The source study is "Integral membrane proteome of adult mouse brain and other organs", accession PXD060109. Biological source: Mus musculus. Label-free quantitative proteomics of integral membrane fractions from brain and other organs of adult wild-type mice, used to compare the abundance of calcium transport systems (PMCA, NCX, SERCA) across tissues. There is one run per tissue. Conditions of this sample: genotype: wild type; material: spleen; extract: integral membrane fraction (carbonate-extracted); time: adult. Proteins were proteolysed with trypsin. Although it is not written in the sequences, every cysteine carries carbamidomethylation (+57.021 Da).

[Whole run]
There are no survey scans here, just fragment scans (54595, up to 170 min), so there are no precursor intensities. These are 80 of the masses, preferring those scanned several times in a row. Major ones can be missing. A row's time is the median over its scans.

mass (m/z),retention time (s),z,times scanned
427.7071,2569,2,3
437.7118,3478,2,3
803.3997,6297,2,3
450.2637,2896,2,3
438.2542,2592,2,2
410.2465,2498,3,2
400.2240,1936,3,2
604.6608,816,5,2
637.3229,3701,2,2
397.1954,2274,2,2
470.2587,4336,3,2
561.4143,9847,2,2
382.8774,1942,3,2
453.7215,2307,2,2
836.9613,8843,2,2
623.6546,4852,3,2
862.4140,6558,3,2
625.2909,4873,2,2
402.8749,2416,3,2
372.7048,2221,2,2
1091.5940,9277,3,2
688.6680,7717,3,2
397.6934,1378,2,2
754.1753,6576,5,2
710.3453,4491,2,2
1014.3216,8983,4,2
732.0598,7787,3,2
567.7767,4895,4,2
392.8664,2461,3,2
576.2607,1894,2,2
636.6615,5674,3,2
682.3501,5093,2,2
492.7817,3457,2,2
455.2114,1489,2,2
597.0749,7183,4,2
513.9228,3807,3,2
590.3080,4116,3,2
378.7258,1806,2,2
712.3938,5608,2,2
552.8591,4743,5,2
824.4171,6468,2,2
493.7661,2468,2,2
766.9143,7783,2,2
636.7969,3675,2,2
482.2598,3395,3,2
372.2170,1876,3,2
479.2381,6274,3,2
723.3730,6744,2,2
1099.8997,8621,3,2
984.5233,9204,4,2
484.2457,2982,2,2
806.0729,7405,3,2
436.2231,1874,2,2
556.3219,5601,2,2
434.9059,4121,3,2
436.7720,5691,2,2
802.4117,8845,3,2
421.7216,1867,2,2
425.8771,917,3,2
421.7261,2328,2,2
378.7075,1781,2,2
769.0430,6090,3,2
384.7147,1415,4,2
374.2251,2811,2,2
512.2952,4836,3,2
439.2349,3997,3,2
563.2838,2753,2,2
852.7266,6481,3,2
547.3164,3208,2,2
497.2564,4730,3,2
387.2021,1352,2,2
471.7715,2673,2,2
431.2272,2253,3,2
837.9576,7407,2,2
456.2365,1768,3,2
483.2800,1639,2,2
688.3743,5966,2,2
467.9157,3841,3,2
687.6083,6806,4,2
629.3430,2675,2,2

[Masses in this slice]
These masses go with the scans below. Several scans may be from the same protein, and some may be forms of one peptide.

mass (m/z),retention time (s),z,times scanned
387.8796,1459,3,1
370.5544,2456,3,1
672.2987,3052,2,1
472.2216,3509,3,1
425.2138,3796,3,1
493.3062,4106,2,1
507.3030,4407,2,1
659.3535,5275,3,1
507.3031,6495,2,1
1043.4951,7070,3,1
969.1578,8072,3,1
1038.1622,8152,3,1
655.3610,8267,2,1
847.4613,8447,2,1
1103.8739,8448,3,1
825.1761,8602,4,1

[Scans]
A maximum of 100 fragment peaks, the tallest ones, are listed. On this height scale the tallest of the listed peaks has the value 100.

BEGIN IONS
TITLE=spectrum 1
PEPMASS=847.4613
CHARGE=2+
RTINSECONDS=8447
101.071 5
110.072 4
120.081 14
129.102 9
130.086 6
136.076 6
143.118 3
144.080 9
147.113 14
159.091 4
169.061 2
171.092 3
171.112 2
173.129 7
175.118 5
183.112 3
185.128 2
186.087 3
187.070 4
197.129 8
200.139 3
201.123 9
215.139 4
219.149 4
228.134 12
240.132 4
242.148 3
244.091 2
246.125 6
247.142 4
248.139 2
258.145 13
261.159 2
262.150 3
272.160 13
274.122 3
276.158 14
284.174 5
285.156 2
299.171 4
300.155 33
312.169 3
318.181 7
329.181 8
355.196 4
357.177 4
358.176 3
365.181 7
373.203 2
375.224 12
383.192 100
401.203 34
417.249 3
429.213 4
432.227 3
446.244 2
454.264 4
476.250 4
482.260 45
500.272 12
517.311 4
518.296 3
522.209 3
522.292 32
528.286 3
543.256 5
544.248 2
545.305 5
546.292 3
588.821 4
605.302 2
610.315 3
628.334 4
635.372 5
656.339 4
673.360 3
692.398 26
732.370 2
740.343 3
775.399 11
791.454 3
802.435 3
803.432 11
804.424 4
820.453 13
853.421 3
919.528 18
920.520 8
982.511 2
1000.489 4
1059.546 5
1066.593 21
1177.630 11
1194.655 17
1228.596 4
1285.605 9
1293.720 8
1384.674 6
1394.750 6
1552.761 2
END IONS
Best hit: [Formyl]-SALTVQFVQGIFVEK
Reliability: 85%
Fragment ions:
m/z 101.071: imm. Q
m/z 120.081: imm. F
m/z 129.102: y1-H2O
m/z 130.086: y1-NH3
m/z 143.118: internal GI-CO
m/z 147.113: y1
m/z 169.061: b2-H2O
m/z 171.112: internal GI
m/z 173.129: internal TV-CO
m/z 183.112: internal TV-H2O
m/z 185.128: internal AL
m/z 186.087: internal QG
m/z 187.070: b2
m/z 197.129: internal LT-H2O
m/z 200.139: internal VQ-CO
m/z 201.123: internal TV
m/z 215.139: internal LT
m/z 219.149: internal FV-CO
m/z 228.134: internal VQ
m/z 247.142: internal FV
m/z 258.145: y2-H2O
m/z 261.159: internal IF
m/z 272.160: a3
m/z 276.158: y2
m/z 285.156: internal VQG
m/z 299.171: internal QGI
m/z 300.155: b3
m/z 318.181: internal GIF
m/z 329.181: internal TVQ
m/z 375.224: y3
m/z 383.192: b4-H2O
m/z 401.203: b4
m/z 417.249: internal GIFV
m/z 432.227: internal FVQG
m/z 476.250: internal TVQF
m/z 482.260: b5-H2O
m/z 500.272: b5
m/z 522.292: y4
m/z 588.821: y10-H2O 2+
m/z 610.315: b6-H2O
m/z 628.334: b6
m/z 635.372: y5
m/z 692.398: y6
m/z 775.399: b7
m/z 802.435: y7-H2O
m/z 803.432: y7-NH3
m/z 820.453: y7
m/z 919.528: y8
m/z 1059.546: b10
m/z 1066.593: y9
m/z 1177.630: y10-NH3
m/z 1194.655: y10
m/z 1293.720: y11
m/z 1394.750: y12

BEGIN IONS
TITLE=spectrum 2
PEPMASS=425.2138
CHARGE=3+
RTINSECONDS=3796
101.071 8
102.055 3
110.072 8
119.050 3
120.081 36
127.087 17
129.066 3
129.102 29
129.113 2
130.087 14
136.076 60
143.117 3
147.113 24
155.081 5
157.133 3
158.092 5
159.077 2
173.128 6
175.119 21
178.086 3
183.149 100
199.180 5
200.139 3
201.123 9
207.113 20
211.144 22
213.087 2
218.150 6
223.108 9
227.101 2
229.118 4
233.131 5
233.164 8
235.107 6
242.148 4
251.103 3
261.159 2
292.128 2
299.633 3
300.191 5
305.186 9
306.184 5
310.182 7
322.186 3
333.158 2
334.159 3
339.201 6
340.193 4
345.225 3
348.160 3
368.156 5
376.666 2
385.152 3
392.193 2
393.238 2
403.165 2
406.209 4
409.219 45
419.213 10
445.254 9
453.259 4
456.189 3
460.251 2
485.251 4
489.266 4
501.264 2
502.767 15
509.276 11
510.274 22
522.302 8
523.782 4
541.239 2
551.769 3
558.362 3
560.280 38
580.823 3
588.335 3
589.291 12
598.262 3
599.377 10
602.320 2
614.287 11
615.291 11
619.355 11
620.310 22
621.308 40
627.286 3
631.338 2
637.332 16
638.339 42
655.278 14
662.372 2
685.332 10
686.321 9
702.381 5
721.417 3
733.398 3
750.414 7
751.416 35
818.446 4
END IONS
Best hit: GPDDRNPISFR
Reliability: 99%
Fragment ions:
m/z 120.081: imm. F
m/z 127.087: a2
m/z 129.113: imm. R
m/z 155.081: b2
m/z 158.092: y1-NH3
m/z 175.119: y1
m/z 310.182: y5 2+
m/z 322.186: y2
m/z 368.156: b7-NH3 2+
m/z 376.666: b7 2+
m/z 392.193: y3-NH3
m/z 406.209: y10 3+
m/z 409.219: y3
m/z 419.213: precursor-H2O 3+
m/z 445.254: y7 2+
m/z 502.767: y8 2+
m/z 522.302: y4
m/z 541.239: b5
m/z 551.769: y9-NH3 2+
m/z 560.280: y9 2+
m/z 619.355: y5
m/z 627.286: a6
m/z 655.278: b6
m/z 733.398: y6

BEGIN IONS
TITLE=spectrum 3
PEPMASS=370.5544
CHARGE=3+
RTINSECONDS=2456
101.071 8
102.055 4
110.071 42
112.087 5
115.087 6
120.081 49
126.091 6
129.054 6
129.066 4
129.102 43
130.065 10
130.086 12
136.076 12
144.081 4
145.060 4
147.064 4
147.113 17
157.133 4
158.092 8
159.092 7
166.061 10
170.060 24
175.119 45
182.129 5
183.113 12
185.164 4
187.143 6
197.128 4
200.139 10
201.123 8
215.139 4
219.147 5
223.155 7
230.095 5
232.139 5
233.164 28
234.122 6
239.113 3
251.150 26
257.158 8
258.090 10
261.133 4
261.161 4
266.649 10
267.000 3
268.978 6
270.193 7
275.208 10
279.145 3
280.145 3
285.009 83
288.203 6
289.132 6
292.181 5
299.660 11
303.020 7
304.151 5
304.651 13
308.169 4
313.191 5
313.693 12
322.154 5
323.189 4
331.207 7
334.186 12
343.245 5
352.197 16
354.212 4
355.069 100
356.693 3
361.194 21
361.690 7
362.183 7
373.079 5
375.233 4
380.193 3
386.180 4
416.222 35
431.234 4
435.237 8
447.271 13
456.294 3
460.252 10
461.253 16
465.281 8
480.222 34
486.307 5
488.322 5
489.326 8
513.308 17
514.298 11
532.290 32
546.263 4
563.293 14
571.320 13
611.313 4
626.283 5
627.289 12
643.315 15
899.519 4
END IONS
Best hit: LHTLIPCKK
Reliability: 99%
Fragment ions:
m/z 110.071: imm. H
m/z 129.102: y1-H2O
m/z 130.086: y1-NH3
m/z 147.113: y1
m/z 223.155: a2
m/z 251.150: b2
m/z 266.649: y4 2+
m/z 275.208: y2
m/z 323.189: y5 2+
m/z 334.186: b3-H2O
m/z 352.197: b3
m/z 435.237: y3
m/z 447.271: b4-H2O
m/z 465.281: b4
m/z 532.290: y4

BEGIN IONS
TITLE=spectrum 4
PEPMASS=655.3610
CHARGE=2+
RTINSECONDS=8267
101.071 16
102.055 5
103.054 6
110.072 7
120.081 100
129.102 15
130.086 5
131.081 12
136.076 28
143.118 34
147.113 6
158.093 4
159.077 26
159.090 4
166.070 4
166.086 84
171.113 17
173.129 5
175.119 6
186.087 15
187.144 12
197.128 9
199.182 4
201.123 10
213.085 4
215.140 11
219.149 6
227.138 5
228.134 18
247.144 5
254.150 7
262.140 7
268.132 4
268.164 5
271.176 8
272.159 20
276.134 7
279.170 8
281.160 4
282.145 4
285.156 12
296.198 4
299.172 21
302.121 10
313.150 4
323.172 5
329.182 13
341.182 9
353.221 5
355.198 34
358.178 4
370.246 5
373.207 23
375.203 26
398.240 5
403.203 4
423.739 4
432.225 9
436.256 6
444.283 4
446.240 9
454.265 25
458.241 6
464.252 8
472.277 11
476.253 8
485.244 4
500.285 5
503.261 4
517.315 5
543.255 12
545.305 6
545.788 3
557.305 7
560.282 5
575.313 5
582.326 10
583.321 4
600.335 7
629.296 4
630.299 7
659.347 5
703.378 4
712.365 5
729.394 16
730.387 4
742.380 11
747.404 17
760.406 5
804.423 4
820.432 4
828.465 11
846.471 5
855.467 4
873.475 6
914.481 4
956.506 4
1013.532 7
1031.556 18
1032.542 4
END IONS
Best hit: SALTVQFVQGIF
Reliability: 99%
Fragment ions:
m/z 101.071: imm. Q
m/z 120.081: imm. F
m/z 131.081: a2
m/z 143.118: internal GI-CO
m/z 158.093: internal QG-CO
m/z 159.077: b2
m/z 166.086: y1
m/z 171.113: internal GI
m/z 173.129: internal TV-CO
m/z 186.087: internal QG
m/z 187.144: internal LT-CO
m/z 197.128: internal LT-H2O
m/z 201.123: internal TV
m/z 215.140: internal LT
m/z 219.149: internal FV-CO
m/z 228.134: internal VQ
m/z 247.144: internal FV
m/z 254.150: b3-H2O
m/z 272.159: b3
m/z 276.134: internal QF
m/z 279.170: y2
m/z 285.156: internal VQG
m/z 299.172: internal QGI
m/z 329.182: internal TVQ
m/z 355.198: b4-H2O
m/z 373.207: b4
m/z 375.203: internal VQF
m/z 398.240: internal VQGI
m/z 432.225: internal FVQG
m/z 444.283: a5
m/z 446.240: y4-H2O
m/z 454.265: b5-H2O
m/z 464.252: y4
m/z 472.277: b5
m/z 476.253: internal TVQF
m/z 503.261: internal QFVQ
m/z 582.326: b6-H2O
m/z 600.335: b6
m/z 729.394: b7-H2O
m/z 747.404: b7
m/z 828.465: b8-H2O
m/z 846.471: b8
m/z 1031.556: b10

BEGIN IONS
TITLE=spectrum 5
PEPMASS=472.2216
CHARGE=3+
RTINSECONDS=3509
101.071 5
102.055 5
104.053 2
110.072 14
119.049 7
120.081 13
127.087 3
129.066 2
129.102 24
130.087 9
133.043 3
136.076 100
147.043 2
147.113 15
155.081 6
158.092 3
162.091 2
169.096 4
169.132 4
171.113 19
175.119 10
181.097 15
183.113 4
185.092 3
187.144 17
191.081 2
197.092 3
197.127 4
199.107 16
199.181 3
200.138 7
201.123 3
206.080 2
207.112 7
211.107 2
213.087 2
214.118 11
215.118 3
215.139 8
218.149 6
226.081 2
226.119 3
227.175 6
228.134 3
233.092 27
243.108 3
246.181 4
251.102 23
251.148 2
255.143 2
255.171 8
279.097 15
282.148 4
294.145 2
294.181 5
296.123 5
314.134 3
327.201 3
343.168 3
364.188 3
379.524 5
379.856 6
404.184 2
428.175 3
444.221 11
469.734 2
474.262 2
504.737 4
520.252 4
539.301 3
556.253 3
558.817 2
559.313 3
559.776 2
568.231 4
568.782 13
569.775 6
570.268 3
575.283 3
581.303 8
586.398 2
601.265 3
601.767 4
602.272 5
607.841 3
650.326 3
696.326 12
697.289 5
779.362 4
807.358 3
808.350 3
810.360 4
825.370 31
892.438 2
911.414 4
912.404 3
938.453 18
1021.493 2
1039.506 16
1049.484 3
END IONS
Best hit: YDPTIEDS[Formyl]YRK
Reliability: 85%
Fragment ions:
m/z 102.055: imm. E
m/z 129.102: y1-H2O
m/z 130.087: y1-NH3
m/z 136.076: imm. Y
m/z 147.113: y1
m/z 251.102: a2
m/z 279.097: b2
m/z 282.148: y4-H2O 2+
m/z 296.123: internal DPT-H2O
m/z 314.134: internal DPT
m/z 379.524: y9 3+
m/z 379.856: y9 3+ iso1
m/z 404.184: y6-H2O 2+
m/z 469.734: y7 2+
m/z 520.252: y8 2+
m/z 559.776: y9-H2O 2+
m/z 568.782: y9 2+
m/z 581.303: y4
m/z 696.326: y5
m/z 807.358: y6-H2O
m/z 808.350: y6-NH3
m/z 825.370: y6
m/z 938.453: y7
m/z 1021.493: y8-H2O
m/z 1039.506: y8

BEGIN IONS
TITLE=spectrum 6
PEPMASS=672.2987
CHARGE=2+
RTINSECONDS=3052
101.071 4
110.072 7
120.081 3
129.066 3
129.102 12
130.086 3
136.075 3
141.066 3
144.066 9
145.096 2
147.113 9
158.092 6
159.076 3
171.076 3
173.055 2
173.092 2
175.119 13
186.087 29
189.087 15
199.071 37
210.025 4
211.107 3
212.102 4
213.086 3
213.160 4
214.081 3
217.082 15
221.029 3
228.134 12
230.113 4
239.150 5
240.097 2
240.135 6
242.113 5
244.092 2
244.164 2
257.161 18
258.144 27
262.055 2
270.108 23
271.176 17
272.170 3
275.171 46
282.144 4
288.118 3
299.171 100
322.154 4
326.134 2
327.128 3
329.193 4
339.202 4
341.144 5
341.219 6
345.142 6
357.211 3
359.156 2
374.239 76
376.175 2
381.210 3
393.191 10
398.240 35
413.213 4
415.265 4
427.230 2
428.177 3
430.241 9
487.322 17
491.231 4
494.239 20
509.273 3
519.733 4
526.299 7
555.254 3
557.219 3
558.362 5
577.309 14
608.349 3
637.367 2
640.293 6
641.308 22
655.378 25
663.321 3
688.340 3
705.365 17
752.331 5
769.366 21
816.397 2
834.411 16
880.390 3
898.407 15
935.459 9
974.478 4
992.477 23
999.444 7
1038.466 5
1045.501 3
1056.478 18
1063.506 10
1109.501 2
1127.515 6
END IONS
Best hit: DTAGTEQFTAM[Oxidation]R
Reliability: 99%
Fragment ions:
m/z 101.071: imm. Q
m/z 120.081: imm. F
m/z 158.092: y1-NH3
m/z 175.119: y1
m/z 189.087: a2
m/z 199.071: b2-H2O
m/z 212.102: internal TAG-H2O
m/z 217.082: b2
m/z 230.113: internal TAG
m/z 270.108: b3-H2O
m/z 288.118: b3
m/z 322.154: y2
m/z 327.128: b4-H2O
m/z 329.193: y3-CH4SO
m/z 341.144: internal TEQ-H2O
m/z 345.142: b4
m/z 359.156: internal TEQ
m/z 393.191: y3
m/z 428.177: b5-H2O
m/z 430.241: y4-CH4SO
m/z 491.231: y8-H2O 2+
m/z 494.239: y4
m/z 519.733: y9-H2O 2+
m/z 555.254: y10-H2O 2+
m/z 557.219: b6-H2O
m/z 577.309: y5-CH4SO
m/z 641.308: y5
m/z 705.365: y6-CH4SO
m/z 769.366: y6
m/z 834.411: y7-CH4SO
m/z 880.390: y7-H2O
m/z 898.407: y7
m/z 935.459: y8-CH4SO
m/z 992.477: y9-CH4SO
m/z 1038.466: y9-H2O
m/z 1056.478: y9
m/z 1109.501: y10-H2O
m/z 1127.515: y10

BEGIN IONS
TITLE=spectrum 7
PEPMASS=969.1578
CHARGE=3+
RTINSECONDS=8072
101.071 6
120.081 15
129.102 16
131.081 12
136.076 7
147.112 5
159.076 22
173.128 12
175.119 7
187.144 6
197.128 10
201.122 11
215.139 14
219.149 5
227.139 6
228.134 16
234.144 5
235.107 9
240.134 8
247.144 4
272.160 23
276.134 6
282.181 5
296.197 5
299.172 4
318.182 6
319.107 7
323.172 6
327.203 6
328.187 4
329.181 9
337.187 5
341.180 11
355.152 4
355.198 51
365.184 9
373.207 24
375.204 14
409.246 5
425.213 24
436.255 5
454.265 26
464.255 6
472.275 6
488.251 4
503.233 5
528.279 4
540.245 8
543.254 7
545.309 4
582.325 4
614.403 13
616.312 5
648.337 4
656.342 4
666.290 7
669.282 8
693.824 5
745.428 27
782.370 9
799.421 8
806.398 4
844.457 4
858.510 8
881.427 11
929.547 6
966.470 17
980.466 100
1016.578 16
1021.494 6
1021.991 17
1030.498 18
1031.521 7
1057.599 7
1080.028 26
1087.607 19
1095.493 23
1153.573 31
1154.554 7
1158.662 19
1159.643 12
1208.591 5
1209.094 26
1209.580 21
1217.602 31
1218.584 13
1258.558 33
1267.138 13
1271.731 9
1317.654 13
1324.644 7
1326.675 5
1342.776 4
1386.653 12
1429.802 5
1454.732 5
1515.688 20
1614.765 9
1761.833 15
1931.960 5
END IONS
Against scan 4, this peptide measures about 1595.74 Da heavier. The peaks in common include scan 4's b2, b3, b4 and b5. Shifted by that mass: scan 4's y1 to 1761.833 (y14 here).
Best hit: SALTVQFVQGIFVEKYDPTIEDSYR
Reliability: 99%
Fragment ions:
m/z 101.071: imm. Q
m/z 120.081: imm. F
m/z 131.081: a2
m/z 136.076: imm. Y
m/z 159.076: b2
m/z 173.128: internal TV-CO
m/z 175.119: y1
m/z 187.144: internal LT-CO
m/z 197.128: internal LT-H2O
m/z 201.122: internal TV
m/z 215.139: internal LT
m/z 219.149: internal FV-CO
m/z 228.134: internal VQ
m/z 247.144: internal FV
m/z 272.160: b3
m/z 276.134: internal QF
m/z 299.172: internal QGI
m/z 318.182: internal GIF
m/z 329.181: internal TVQ
m/z 355.198: b4-H2O
m/z 373.207: b4
m/z 375.204: internal VQF
m/z 425.213: y3
m/z 454.265: b5-H2O
m/z 472.275: b5
m/z 540.245: y4
m/z 582.325: b6-H2O
m/z 669.282: y5
m/z 693.824: y11 2+
m/z 782.370: y6
m/z 881.427: y14 2+
m/z 966.470: y16 2+
m/z 980.466: y8
m/z 1021.494: y17-H2O 2+
m/z 1021.991: y17-NH3 2+
m/z 1030.498: y17 2+
m/z 1080.028: y18 2+
m/z 1095.493: y9
m/z 1153.573: y19 2+
m/z 1208.591: y20-H2O 2+
m/z 1209.094: y20-NH3 2+
m/z 1217.602: y20 2+
m/z 1258.558: y10
m/z 1267.138: y21 2+
m/z 1317.654: y22 2+
m/z 1386.653: y11
m/z 1515.688: y12
m/z 1614.765: y13
m/z 1761.833: y14
Likely also present: YAICSALAASALPALVMSK (2+), giving y1 147.112, y2 234.144, b2 235.107, y3 365.184, y4 464.255, b6 666.290, y7 745.428, y8 858.510, y9 929.547, y10 1016.578, y13 1271.731, y14 1342.776, y15 1429.802

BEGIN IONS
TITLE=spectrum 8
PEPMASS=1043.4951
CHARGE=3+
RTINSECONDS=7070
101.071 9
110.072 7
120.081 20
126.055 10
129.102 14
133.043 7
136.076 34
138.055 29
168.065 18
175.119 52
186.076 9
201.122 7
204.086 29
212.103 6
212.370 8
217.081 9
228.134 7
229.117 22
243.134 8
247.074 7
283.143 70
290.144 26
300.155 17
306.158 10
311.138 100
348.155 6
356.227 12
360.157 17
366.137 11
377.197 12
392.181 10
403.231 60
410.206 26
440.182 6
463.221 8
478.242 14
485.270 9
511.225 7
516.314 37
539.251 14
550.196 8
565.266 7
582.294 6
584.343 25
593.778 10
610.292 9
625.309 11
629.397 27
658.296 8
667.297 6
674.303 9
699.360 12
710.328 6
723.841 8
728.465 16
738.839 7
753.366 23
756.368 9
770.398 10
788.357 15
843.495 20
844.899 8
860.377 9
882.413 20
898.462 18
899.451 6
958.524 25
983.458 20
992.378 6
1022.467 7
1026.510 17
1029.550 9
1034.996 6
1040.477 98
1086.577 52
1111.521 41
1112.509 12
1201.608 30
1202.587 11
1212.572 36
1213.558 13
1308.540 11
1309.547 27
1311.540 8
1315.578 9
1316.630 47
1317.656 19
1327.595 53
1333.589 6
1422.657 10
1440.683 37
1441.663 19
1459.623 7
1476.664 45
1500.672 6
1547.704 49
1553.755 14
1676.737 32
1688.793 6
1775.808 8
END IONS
Best hit: KQVEVDAQQCM[Oxidation]LEILDTAGTEQFTAMR
Reliability: 99%
Fragment ions:
m/z 101.071: imm. Q
m/z 120.081: b2-H2O 2+
m/z 133.043: imm. C(cam)
m/z 175.119: y1
m/z 306.158: y2
m/z 356.227: b3
m/z 377.197: y3
m/z 478.242: y4
m/z 485.270: b4
m/z 550.196: internal CM[Oxidation]LE
m/z 584.343: b5
m/z 593.778: b10 2+
m/z 625.309: y5
m/z 658.296: b11-H2O 2+
m/z 667.297: b11 2+
m/z 699.360: b6
m/z 723.841: b12 2+
m/z 753.366: y6
m/z 770.398: b7
m/z 788.357: b13 2+
m/z 844.899: b14 2+
m/z 882.413: y7
m/z 898.462: b8
m/z 983.458: y8
m/z 1022.467: y9-H2O
m/z 1026.510: b9
m/z 1040.477: y9
m/z 1111.521: y10
m/z 1212.572: y11
m/z 1315.578: b11-H2O
m/z 1327.595: y12
m/z 1333.589: b11
m/z 1422.657: y13-H2O
m/z 1440.683: y13
m/z 1500.672: y26 2+
m/z 1553.755: y14
m/z 1688.793: b14
Likely also present: FYVEACDDGADDVLIIDR (2+), giving y2 290.144, b2 311.138, y3 403.231, b3 410.206, y4 516.314, b4 539.251, y5 629.397, y6 728.465, y7 843.495, y9 1029.550, y10 1086.577, y11 1201.608, y12 1316.630, y13 1476.664, y14 1547.704, y15 1676.737, y16 1775.808

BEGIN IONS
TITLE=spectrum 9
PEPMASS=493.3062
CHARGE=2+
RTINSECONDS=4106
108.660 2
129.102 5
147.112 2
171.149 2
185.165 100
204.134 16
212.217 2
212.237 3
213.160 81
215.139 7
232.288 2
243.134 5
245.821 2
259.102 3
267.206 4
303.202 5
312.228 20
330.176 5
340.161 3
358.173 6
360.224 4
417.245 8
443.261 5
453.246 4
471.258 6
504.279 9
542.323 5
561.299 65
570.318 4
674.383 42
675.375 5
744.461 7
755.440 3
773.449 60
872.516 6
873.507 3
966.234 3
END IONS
Best hit: LVVLGSGGVGK
Reliability: 50%
Next best: LVVIGSGGVGK (prob. 50%)
The I/L forms fit the peaks equally well.
Fragment ions, assuming the first:
m/z 129.102: y1-H2O
m/z 147.112: y1
m/z 185.165: a2
m/z 204.134: y2
m/z 213.160: b2
m/z 259.102: internal GSGG
m/z 303.202: y3
m/z 312.228: b3
m/z 360.224: y4
m/z 417.245: y5
m/z 504.279: y6
m/z 561.299: y7
m/z 674.383: y8
m/z 755.440: y9-H2O
m/z 773.449: y9
m/z 872.516: y10

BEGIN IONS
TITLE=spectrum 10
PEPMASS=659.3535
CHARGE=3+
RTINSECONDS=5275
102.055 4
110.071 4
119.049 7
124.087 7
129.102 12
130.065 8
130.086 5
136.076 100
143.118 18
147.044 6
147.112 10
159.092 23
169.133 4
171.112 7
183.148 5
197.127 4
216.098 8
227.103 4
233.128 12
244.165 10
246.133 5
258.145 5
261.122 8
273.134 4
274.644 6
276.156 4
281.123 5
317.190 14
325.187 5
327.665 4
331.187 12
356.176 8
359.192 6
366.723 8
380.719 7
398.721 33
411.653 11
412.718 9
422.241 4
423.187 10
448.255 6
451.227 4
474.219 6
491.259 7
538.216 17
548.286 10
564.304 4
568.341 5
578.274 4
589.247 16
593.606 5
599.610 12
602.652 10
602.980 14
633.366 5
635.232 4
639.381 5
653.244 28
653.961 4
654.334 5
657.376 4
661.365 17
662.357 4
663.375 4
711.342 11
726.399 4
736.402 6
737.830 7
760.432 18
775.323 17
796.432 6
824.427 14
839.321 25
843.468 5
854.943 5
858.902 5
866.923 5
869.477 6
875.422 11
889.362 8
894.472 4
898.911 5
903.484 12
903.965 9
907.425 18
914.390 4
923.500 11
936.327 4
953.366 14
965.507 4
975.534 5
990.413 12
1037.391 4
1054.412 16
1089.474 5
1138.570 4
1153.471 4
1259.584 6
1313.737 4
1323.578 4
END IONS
Best hit: unassigned

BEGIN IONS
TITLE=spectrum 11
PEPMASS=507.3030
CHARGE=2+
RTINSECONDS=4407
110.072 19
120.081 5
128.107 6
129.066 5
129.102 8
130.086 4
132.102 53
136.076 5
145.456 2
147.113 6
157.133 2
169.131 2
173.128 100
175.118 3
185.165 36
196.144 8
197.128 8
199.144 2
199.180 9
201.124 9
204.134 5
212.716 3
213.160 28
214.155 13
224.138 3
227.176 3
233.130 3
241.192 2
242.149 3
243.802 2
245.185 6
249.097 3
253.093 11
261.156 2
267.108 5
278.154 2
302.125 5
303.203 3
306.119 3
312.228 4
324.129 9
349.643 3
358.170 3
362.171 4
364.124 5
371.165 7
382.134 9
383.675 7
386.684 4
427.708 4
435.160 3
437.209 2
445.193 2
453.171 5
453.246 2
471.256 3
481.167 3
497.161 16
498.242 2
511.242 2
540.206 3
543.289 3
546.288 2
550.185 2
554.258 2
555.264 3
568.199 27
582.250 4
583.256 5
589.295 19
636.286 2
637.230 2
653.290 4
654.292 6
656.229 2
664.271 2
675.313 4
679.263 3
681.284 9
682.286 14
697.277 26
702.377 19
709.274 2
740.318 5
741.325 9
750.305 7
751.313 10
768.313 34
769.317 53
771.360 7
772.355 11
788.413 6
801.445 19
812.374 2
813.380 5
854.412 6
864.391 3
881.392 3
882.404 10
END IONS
Best hit: LVVLGS[Formyl]GGVGK
Reliability: 45%
Next best: LVVIGS[Formyl]GGVGK (prob. 45%)
The I/L forms fit the peaks equally well.
Fragment ions, assuming the first:
m/z 129.102: y1-H2O
m/z 130.086: y1-NH3
m/z 147.113: y1
m/z 185.165: a2
m/z 204.134: y2
m/z 213.160: b2
m/z 303.203: y3
m/z 312.228: b3
m/z 589.295: y7
m/z 702.377: y8
m/z 801.445: y9

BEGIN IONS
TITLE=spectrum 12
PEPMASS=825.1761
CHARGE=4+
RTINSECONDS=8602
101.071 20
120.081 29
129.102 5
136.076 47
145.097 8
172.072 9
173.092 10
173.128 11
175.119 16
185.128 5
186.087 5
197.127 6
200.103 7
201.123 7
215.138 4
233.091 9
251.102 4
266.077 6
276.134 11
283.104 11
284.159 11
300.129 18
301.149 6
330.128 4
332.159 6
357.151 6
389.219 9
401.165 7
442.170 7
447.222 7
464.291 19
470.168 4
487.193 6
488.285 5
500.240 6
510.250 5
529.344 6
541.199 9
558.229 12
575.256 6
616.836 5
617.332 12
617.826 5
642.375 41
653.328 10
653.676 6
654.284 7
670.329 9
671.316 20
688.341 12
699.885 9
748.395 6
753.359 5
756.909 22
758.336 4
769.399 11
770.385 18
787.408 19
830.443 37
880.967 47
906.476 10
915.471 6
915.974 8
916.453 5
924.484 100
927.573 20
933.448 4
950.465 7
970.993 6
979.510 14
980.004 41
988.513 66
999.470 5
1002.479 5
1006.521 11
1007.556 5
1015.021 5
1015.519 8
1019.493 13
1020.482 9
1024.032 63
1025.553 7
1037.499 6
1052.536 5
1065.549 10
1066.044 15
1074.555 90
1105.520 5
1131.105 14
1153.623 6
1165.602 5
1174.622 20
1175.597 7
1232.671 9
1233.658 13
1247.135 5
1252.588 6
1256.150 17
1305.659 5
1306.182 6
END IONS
Best hit: NGQGFALVYSITAQSTFNDLQDLREQILR
Reliability: 99%
Fragment ions:
m/z 101.071: imm. Q
m/z 120.081: imm. F
m/z 136.076: imm. Y
m/z 145.097: internal TA-CO
m/z 172.072: b2
m/z 173.092: internal TA
m/z 173.128: internal SI-CO
m/z 175.119: y1
m/z 185.128: internal AL
m/z 186.087: internal GQ
m/z 197.127: internal IT-H2O
m/z 200.103: internal AQ
m/z 201.123: internal SI
m/z 215.138: internal IT
m/z 233.091: internal YS-H2O
m/z 251.102: internal YS
m/z 276.134: internal GFA
m/z 283.104: b3-NH3
m/z 300.129: b3
m/z 301.149: internal TAQ
m/z 357.151: b4
m/z 389.219: internal GFAL
m/z 464.291: y7 2+
m/z 487.193: b5-NH3
m/z 529.344: y4
m/z 558.229: b6-NH3
m/z 575.256: b6
m/z 642.375: y10 2+
m/z 670.329: b7-H2O
m/z 671.316: b7-NH3
m/z 688.341: b7
m/z 699.885: y11 2+
m/z 748.395: y12-NH3 2+
m/z 756.909: y12 2+
m/z 769.399: b8-H2O
m/z 770.385: b8-NH3
m/z 787.408: b8
m/z 830.443: y13 2+
m/z 880.967: y14 2+
m/z 915.471: y15-H2O 2+
m/z 915.974: y15-NH3 2+
m/z 924.484: y15 2+
m/z 927.573: y7
m/z 933.448: b9-NH3
m/z 950.465: b9
m/z 979.510: y16-H2O 2+
m/z 980.004: y16-NH3 2+
m/z 988.513: y16 2+
m/z 1015.021: y17-H2O 2+
m/z 1015.519: y17-NH3 2+
m/z 1019.493: b10-H2O
m/z 1020.482: b10-NH3
m/z 1024.032: y17 2+
m/z 1037.499: b10
m/z 1065.549: y18-H2O 2+
m/z 1066.044: y18-NH3 2+
m/z 1074.555: y18 2+
m/z 1131.105: y19 2+
m/z 1153.623: y9-NH3
m/z 1165.602: y20-H2O 2+
m/z 1174.622: y20 2+
m/z 1247.135: y21-H2O 2+
m/z 1256.150: y21 2+

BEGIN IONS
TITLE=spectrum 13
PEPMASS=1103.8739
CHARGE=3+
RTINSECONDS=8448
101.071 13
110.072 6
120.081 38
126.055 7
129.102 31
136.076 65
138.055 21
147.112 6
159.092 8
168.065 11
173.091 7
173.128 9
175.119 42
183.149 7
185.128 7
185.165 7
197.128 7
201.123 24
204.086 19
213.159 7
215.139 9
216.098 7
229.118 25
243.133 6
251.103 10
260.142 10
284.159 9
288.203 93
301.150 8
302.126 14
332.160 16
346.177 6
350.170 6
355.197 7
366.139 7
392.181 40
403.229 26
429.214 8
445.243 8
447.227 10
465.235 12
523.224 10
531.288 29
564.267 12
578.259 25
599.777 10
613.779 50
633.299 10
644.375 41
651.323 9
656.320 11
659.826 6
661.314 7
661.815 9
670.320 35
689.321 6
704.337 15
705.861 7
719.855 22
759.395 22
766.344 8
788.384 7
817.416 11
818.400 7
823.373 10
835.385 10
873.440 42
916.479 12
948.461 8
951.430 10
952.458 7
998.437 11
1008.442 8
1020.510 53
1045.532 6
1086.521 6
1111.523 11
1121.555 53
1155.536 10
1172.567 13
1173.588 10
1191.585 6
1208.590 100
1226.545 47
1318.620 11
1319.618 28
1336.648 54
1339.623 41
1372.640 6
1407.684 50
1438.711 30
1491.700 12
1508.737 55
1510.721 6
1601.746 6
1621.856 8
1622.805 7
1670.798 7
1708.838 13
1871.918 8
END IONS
Best hit: DLYMKN[Deamidated]GQGFALVYSITAQSTFNDLQDLR
Reliability: 98%
Fragment ions:
m/z 101.071: imm. Q
m/z 120.081: imm. F
m/z 136.076: imm. Y
m/z 173.091: internal TA
m/z 175.119: y1
m/z 185.128: internal AL
m/z 185.165: internal LV-CO
m/z 197.128: internal IT-H2O
m/z 201.123: a2
m/z 213.159: internal LV
m/z 215.139: internal IT
m/z 216.098: internal QS
m/z 229.118: b2
m/z 251.103: internal YS
m/z 260.142: internal MK
m/z 288.203: y2
m/z 301.150: internal KN[Deamidated]G
m/z 332.160: internal VYS-H2O
m/z 350.170: internal VYS
m/z 392.181: b3
m/z 403.229: y3
m/z 465.235: internal YSIT
m/z 523.224: b4
m/z 531.288: y4
m/z 578.259: b10 2+
m/z 613.779: b11 2+
m/z 633.299: b5-H2O
m/z 644.375: y5
m/z 651.323: b5
m/z 659.826: y11-H2O 2+
m/z 661.314: b12-H2O 2+
m/z 661.815: b12-NH3 2+
m/z 670.320: b12 2+
m/z 704.337: y12 2+
m/z 719.855: b13 2+
m/z 759.395: y6
m/z 766.344: b6
m/z 823.373: b7
m/z 873.440: y7
m/z 951.430: b8
m/z 1008.442: b9
m/z 1020.510: y8
m/z 1086.521: b20-NH3 2+
m/z 1121.555: y9
m/z 1208.590: y10
m/z 1226.545: b11
m/z 1318.620: y11-H2O
m/z 1319.618: y11-NH3
m/z 1336.648: y11
m/z 1339.623: b12
m/z 1407.684: y12
m/z 1438.711: b13
m/z 1491.700: y13-NH3
m/z 1508.737: y13
m/z 1601.746: b14
m/z 1670.798: b15-H2O
m/z 1708.838: y15
m/z 1871.918: y16

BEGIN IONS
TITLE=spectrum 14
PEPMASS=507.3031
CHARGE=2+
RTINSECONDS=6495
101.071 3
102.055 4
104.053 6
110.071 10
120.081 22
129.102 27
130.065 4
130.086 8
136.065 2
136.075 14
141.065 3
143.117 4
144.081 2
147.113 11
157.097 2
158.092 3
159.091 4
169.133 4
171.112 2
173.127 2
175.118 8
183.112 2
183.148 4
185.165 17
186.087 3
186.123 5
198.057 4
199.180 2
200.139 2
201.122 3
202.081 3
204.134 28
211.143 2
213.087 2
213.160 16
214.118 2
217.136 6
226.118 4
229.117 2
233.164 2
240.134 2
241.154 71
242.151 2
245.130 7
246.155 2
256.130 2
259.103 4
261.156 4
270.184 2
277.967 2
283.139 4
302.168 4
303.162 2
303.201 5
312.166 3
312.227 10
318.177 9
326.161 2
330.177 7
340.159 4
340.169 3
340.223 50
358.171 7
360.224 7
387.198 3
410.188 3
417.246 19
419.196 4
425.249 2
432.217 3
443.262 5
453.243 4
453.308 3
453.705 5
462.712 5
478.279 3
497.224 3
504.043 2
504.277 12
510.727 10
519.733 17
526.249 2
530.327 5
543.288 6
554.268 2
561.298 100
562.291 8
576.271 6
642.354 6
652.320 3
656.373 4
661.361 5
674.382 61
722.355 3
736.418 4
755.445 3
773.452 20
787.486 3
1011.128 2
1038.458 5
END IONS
Best hit: [Formyl]-LVVLGSGGVGK
Reliability: 45%
Next best: [Formyl]-LVVIGSGGVGK (prob. 45%)
The I/L forms fit the peaks equally well.
Fragment ions, assuming the first:
m/z 129.102: y1-H2O
m/z 130.086: y1-NH3
m/z 143.117: internal LG-CO
m/z 147.113: y1
m/z 157.097: internal GV
m/z 171.112: internal LG
m/z 186.123: y2-H2O
m/z 202.081: internal GSG
m/z 204.134: y2
m/z 213.160: a2
m/z 214.118: internal GGV
m/z 241.154: b2
m/z 259.103: internal GSGG
m/z 303.201: y3
m/z 312.227: a3
m/z 340.223: b3
m/z 360.224: y4
m/z 417.246: y5
m/z 453.308: b4
m/z 504.277: y6
m/z 543.288: y7-H2O
m/z 561.298: y7
m/z 656.373: y8-H2O
m/z 674.382: y8
m/z 755.445: y9-H2O
m/z 773.452: y9

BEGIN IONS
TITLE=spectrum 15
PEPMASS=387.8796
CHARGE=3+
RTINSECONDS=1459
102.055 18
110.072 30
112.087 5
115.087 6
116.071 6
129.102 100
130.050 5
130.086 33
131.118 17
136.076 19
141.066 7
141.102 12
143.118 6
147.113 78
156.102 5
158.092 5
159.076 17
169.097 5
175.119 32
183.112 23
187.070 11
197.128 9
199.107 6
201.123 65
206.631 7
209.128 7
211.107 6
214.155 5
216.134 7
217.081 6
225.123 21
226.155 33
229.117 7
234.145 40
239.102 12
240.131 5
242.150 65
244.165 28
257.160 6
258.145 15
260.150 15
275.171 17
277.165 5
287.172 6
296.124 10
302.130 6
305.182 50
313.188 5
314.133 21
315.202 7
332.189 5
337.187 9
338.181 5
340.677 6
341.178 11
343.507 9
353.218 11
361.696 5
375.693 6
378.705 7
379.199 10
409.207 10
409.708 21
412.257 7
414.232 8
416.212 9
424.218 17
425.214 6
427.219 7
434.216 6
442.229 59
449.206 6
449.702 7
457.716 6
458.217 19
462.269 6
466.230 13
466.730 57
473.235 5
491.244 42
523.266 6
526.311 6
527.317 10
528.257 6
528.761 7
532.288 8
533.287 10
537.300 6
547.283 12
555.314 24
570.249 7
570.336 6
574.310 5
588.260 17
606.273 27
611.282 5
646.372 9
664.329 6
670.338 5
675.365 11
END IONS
Best hit: QAIVAMMNRK
Reliability: 50%
Fragment ions:
m/z 112.087: imm. R-NH3
m/z 129.102: y1-H2O
m/z 130.086: y1-NH3
m/z 147.113: y1
m/z 313.188: b3
m/z 375.693: y6 2+
m/z 412.257: b4

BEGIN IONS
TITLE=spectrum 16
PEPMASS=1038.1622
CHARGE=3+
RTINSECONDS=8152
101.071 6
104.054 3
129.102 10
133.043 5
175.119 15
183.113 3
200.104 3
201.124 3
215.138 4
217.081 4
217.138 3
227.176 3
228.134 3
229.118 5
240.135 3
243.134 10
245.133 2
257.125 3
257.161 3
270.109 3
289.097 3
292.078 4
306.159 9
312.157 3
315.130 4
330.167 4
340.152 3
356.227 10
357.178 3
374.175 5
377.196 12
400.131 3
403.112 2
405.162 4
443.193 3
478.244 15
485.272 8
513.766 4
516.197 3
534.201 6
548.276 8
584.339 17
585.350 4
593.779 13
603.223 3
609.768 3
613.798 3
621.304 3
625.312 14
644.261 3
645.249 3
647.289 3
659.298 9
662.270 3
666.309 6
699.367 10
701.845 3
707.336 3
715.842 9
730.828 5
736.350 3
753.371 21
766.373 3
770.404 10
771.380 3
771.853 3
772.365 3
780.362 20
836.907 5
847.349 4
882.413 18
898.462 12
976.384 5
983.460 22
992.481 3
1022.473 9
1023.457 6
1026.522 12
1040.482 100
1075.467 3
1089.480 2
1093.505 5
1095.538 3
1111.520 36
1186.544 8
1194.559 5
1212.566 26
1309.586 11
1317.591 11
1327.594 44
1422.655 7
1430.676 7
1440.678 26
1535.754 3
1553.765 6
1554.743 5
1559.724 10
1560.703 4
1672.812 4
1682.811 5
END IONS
Against scan 8, this peptide measures about 16.00 Da lighter. Shared peaks include that scan's y7, y8, y9, y10, y11, y12, y13 and y14. Moved by the same mass, divided by the ion's charge: scan 8's b11 to 1317.591, b11 2+ to 659.298, b12 2+ to 715.842, b13 2+ to 780.362, b14 to 1672.812.
Best hit: KQVEVDAQQCMLEILDTAGTEQFTAMR
Reliability: 99%
Fragment ions:
m/z 101.071: imm. Q
m/z 104.054: imm. M
m/z 133.043: imm. C(cam)
m/z 175.119: y1
m/z 200.104: internal AQ
m/z 201.124: internal VE-CO
m/z 215.138: internal LE-CO
m/z 217.081: internal DT
m/z 217.138: internal ML-CO
m/z 227.176: internal IL
m/z 228.134: internal QV
m/z 229.118: internal VE
m/z 240.135: b2-NH3
m/z 243.134: internal LE
m/z 245.133: internal ML
m/z 257.125: internal QQ
m/z 257.161: b2
m/z 289.097: internal QC
m/z 292.078: internal CM
m/z 306.159: y2
m/z 312.157: internal LDT-H2O
m/z 315.130: internal DAQ
m/z 330.167: internal LDT
m/z 356.227: b3
m/z 357.178: internal QVE
m/z 374.175: internal MLE
m/z 377.196: y3
m/z 405.162: internal CML
m/z 478.244: y4
m/z 485.272: b4
m/z 513.766: b9 2+
m/z 534.201: internal CMLE
m/z 584.339: b5
m/z 593.779: b10 2+
m/z 625.312: y5
m/z 659.298: b11 2+
m/z 699.367: b6
m/z 715.842: b12 2+
m/z 736.350: y6-NH3
m/z 753.371: y6
m/z 770.404: b7
m/z 771.853: b13-NH3 2+
m/z 780.362: b13 2+
m/z 836.907: b14 2+
m/z 882.413: y7
m/z 898.462: b8
m/z 983.460: y8
m/z 992.481: b17-H2O 2+
m/z 1022.473: y9-H2O
m/z 1023.457: y9-NH3
m/z 1026.522: b9
m/z 1040.482: y9
m/z 1093.505: y10-H2O
m/z 1111.520: y10
m/z 1186.544: b10
m/z 1194.559: y11-H2O
m/z 1212.566: y11
m/z 1309.586: y12-H2O
m/z 1317.591: b11
m/z 1327.594: y12
m/z 1422.655: y13-H2O
m/z 1430.676: b12
m/z 1440.678: y13
m/z 1535.754: y14-H2O
m/z 1553.765: y14
m/z 1559.724: b13
m/z 1672.812: b14
m/z 1682.811: y15

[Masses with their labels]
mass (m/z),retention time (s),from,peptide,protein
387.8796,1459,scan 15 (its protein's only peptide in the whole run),QAIVAMMNRK (only a guess),"Snx29, if the peptide is right (rests on one peptide)"
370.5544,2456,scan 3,LHTLIPCKK,Mfn1
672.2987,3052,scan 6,DTAGTEQFTAM[Oxidation]R,Rap1b (or a close relative)
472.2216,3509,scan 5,YDPTIEDS[Formyl]YRK,Rap1b (or a close relative)
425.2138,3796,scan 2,GPDDRNPISFR,Rmc1
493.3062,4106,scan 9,LVVLGSGGVGK (I or L uncertain),Rap1b (or a close relative)
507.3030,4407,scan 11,LVVLGS[Formyl]GGVGK (I or L uncertain),Rap1b (or a close relative)
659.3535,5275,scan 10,not assigned,-
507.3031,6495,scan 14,[Formyl]-LVVLGSGGVGK (I or L uncertain),Rap1b (or a close relative)
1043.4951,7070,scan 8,KQVEVDAQQCM[Oxidation]LEILDTAGTEQFTAMR,Rap1b
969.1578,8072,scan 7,SALTVQFVQGIFVEKYDPTIEDSYR,Rap1b (or a close relative)
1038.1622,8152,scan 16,KQVEVDAQQCMLEILDTAGTEQFTAMR,Rap1b
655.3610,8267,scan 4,SALTVQFVQGIF,Rap1b (or a close relative)
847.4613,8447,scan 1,[Formyl]-SALTVQFVQGIFVEK,Rap1b (or a close relative)
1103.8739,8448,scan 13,DLYMKN[Deamidated]GQGFALVYSITAQSTFNDLQDLR,Rap1b (or a close relative)
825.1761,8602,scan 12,NGQGFALVYSITAQSTFNDLQDLREQILR,Rap1b (or a close relative)

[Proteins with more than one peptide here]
- Scans 1, 4, 5, 6, 7, 8, 9, 11, 12, 13, 14 and 16: 9 peptides of Ras-related protein Rap-1b (Rap1b, Q99JI6). These scans cover residues 6-102 of its 184 residues. 8 of the peptides could also come from a close relative.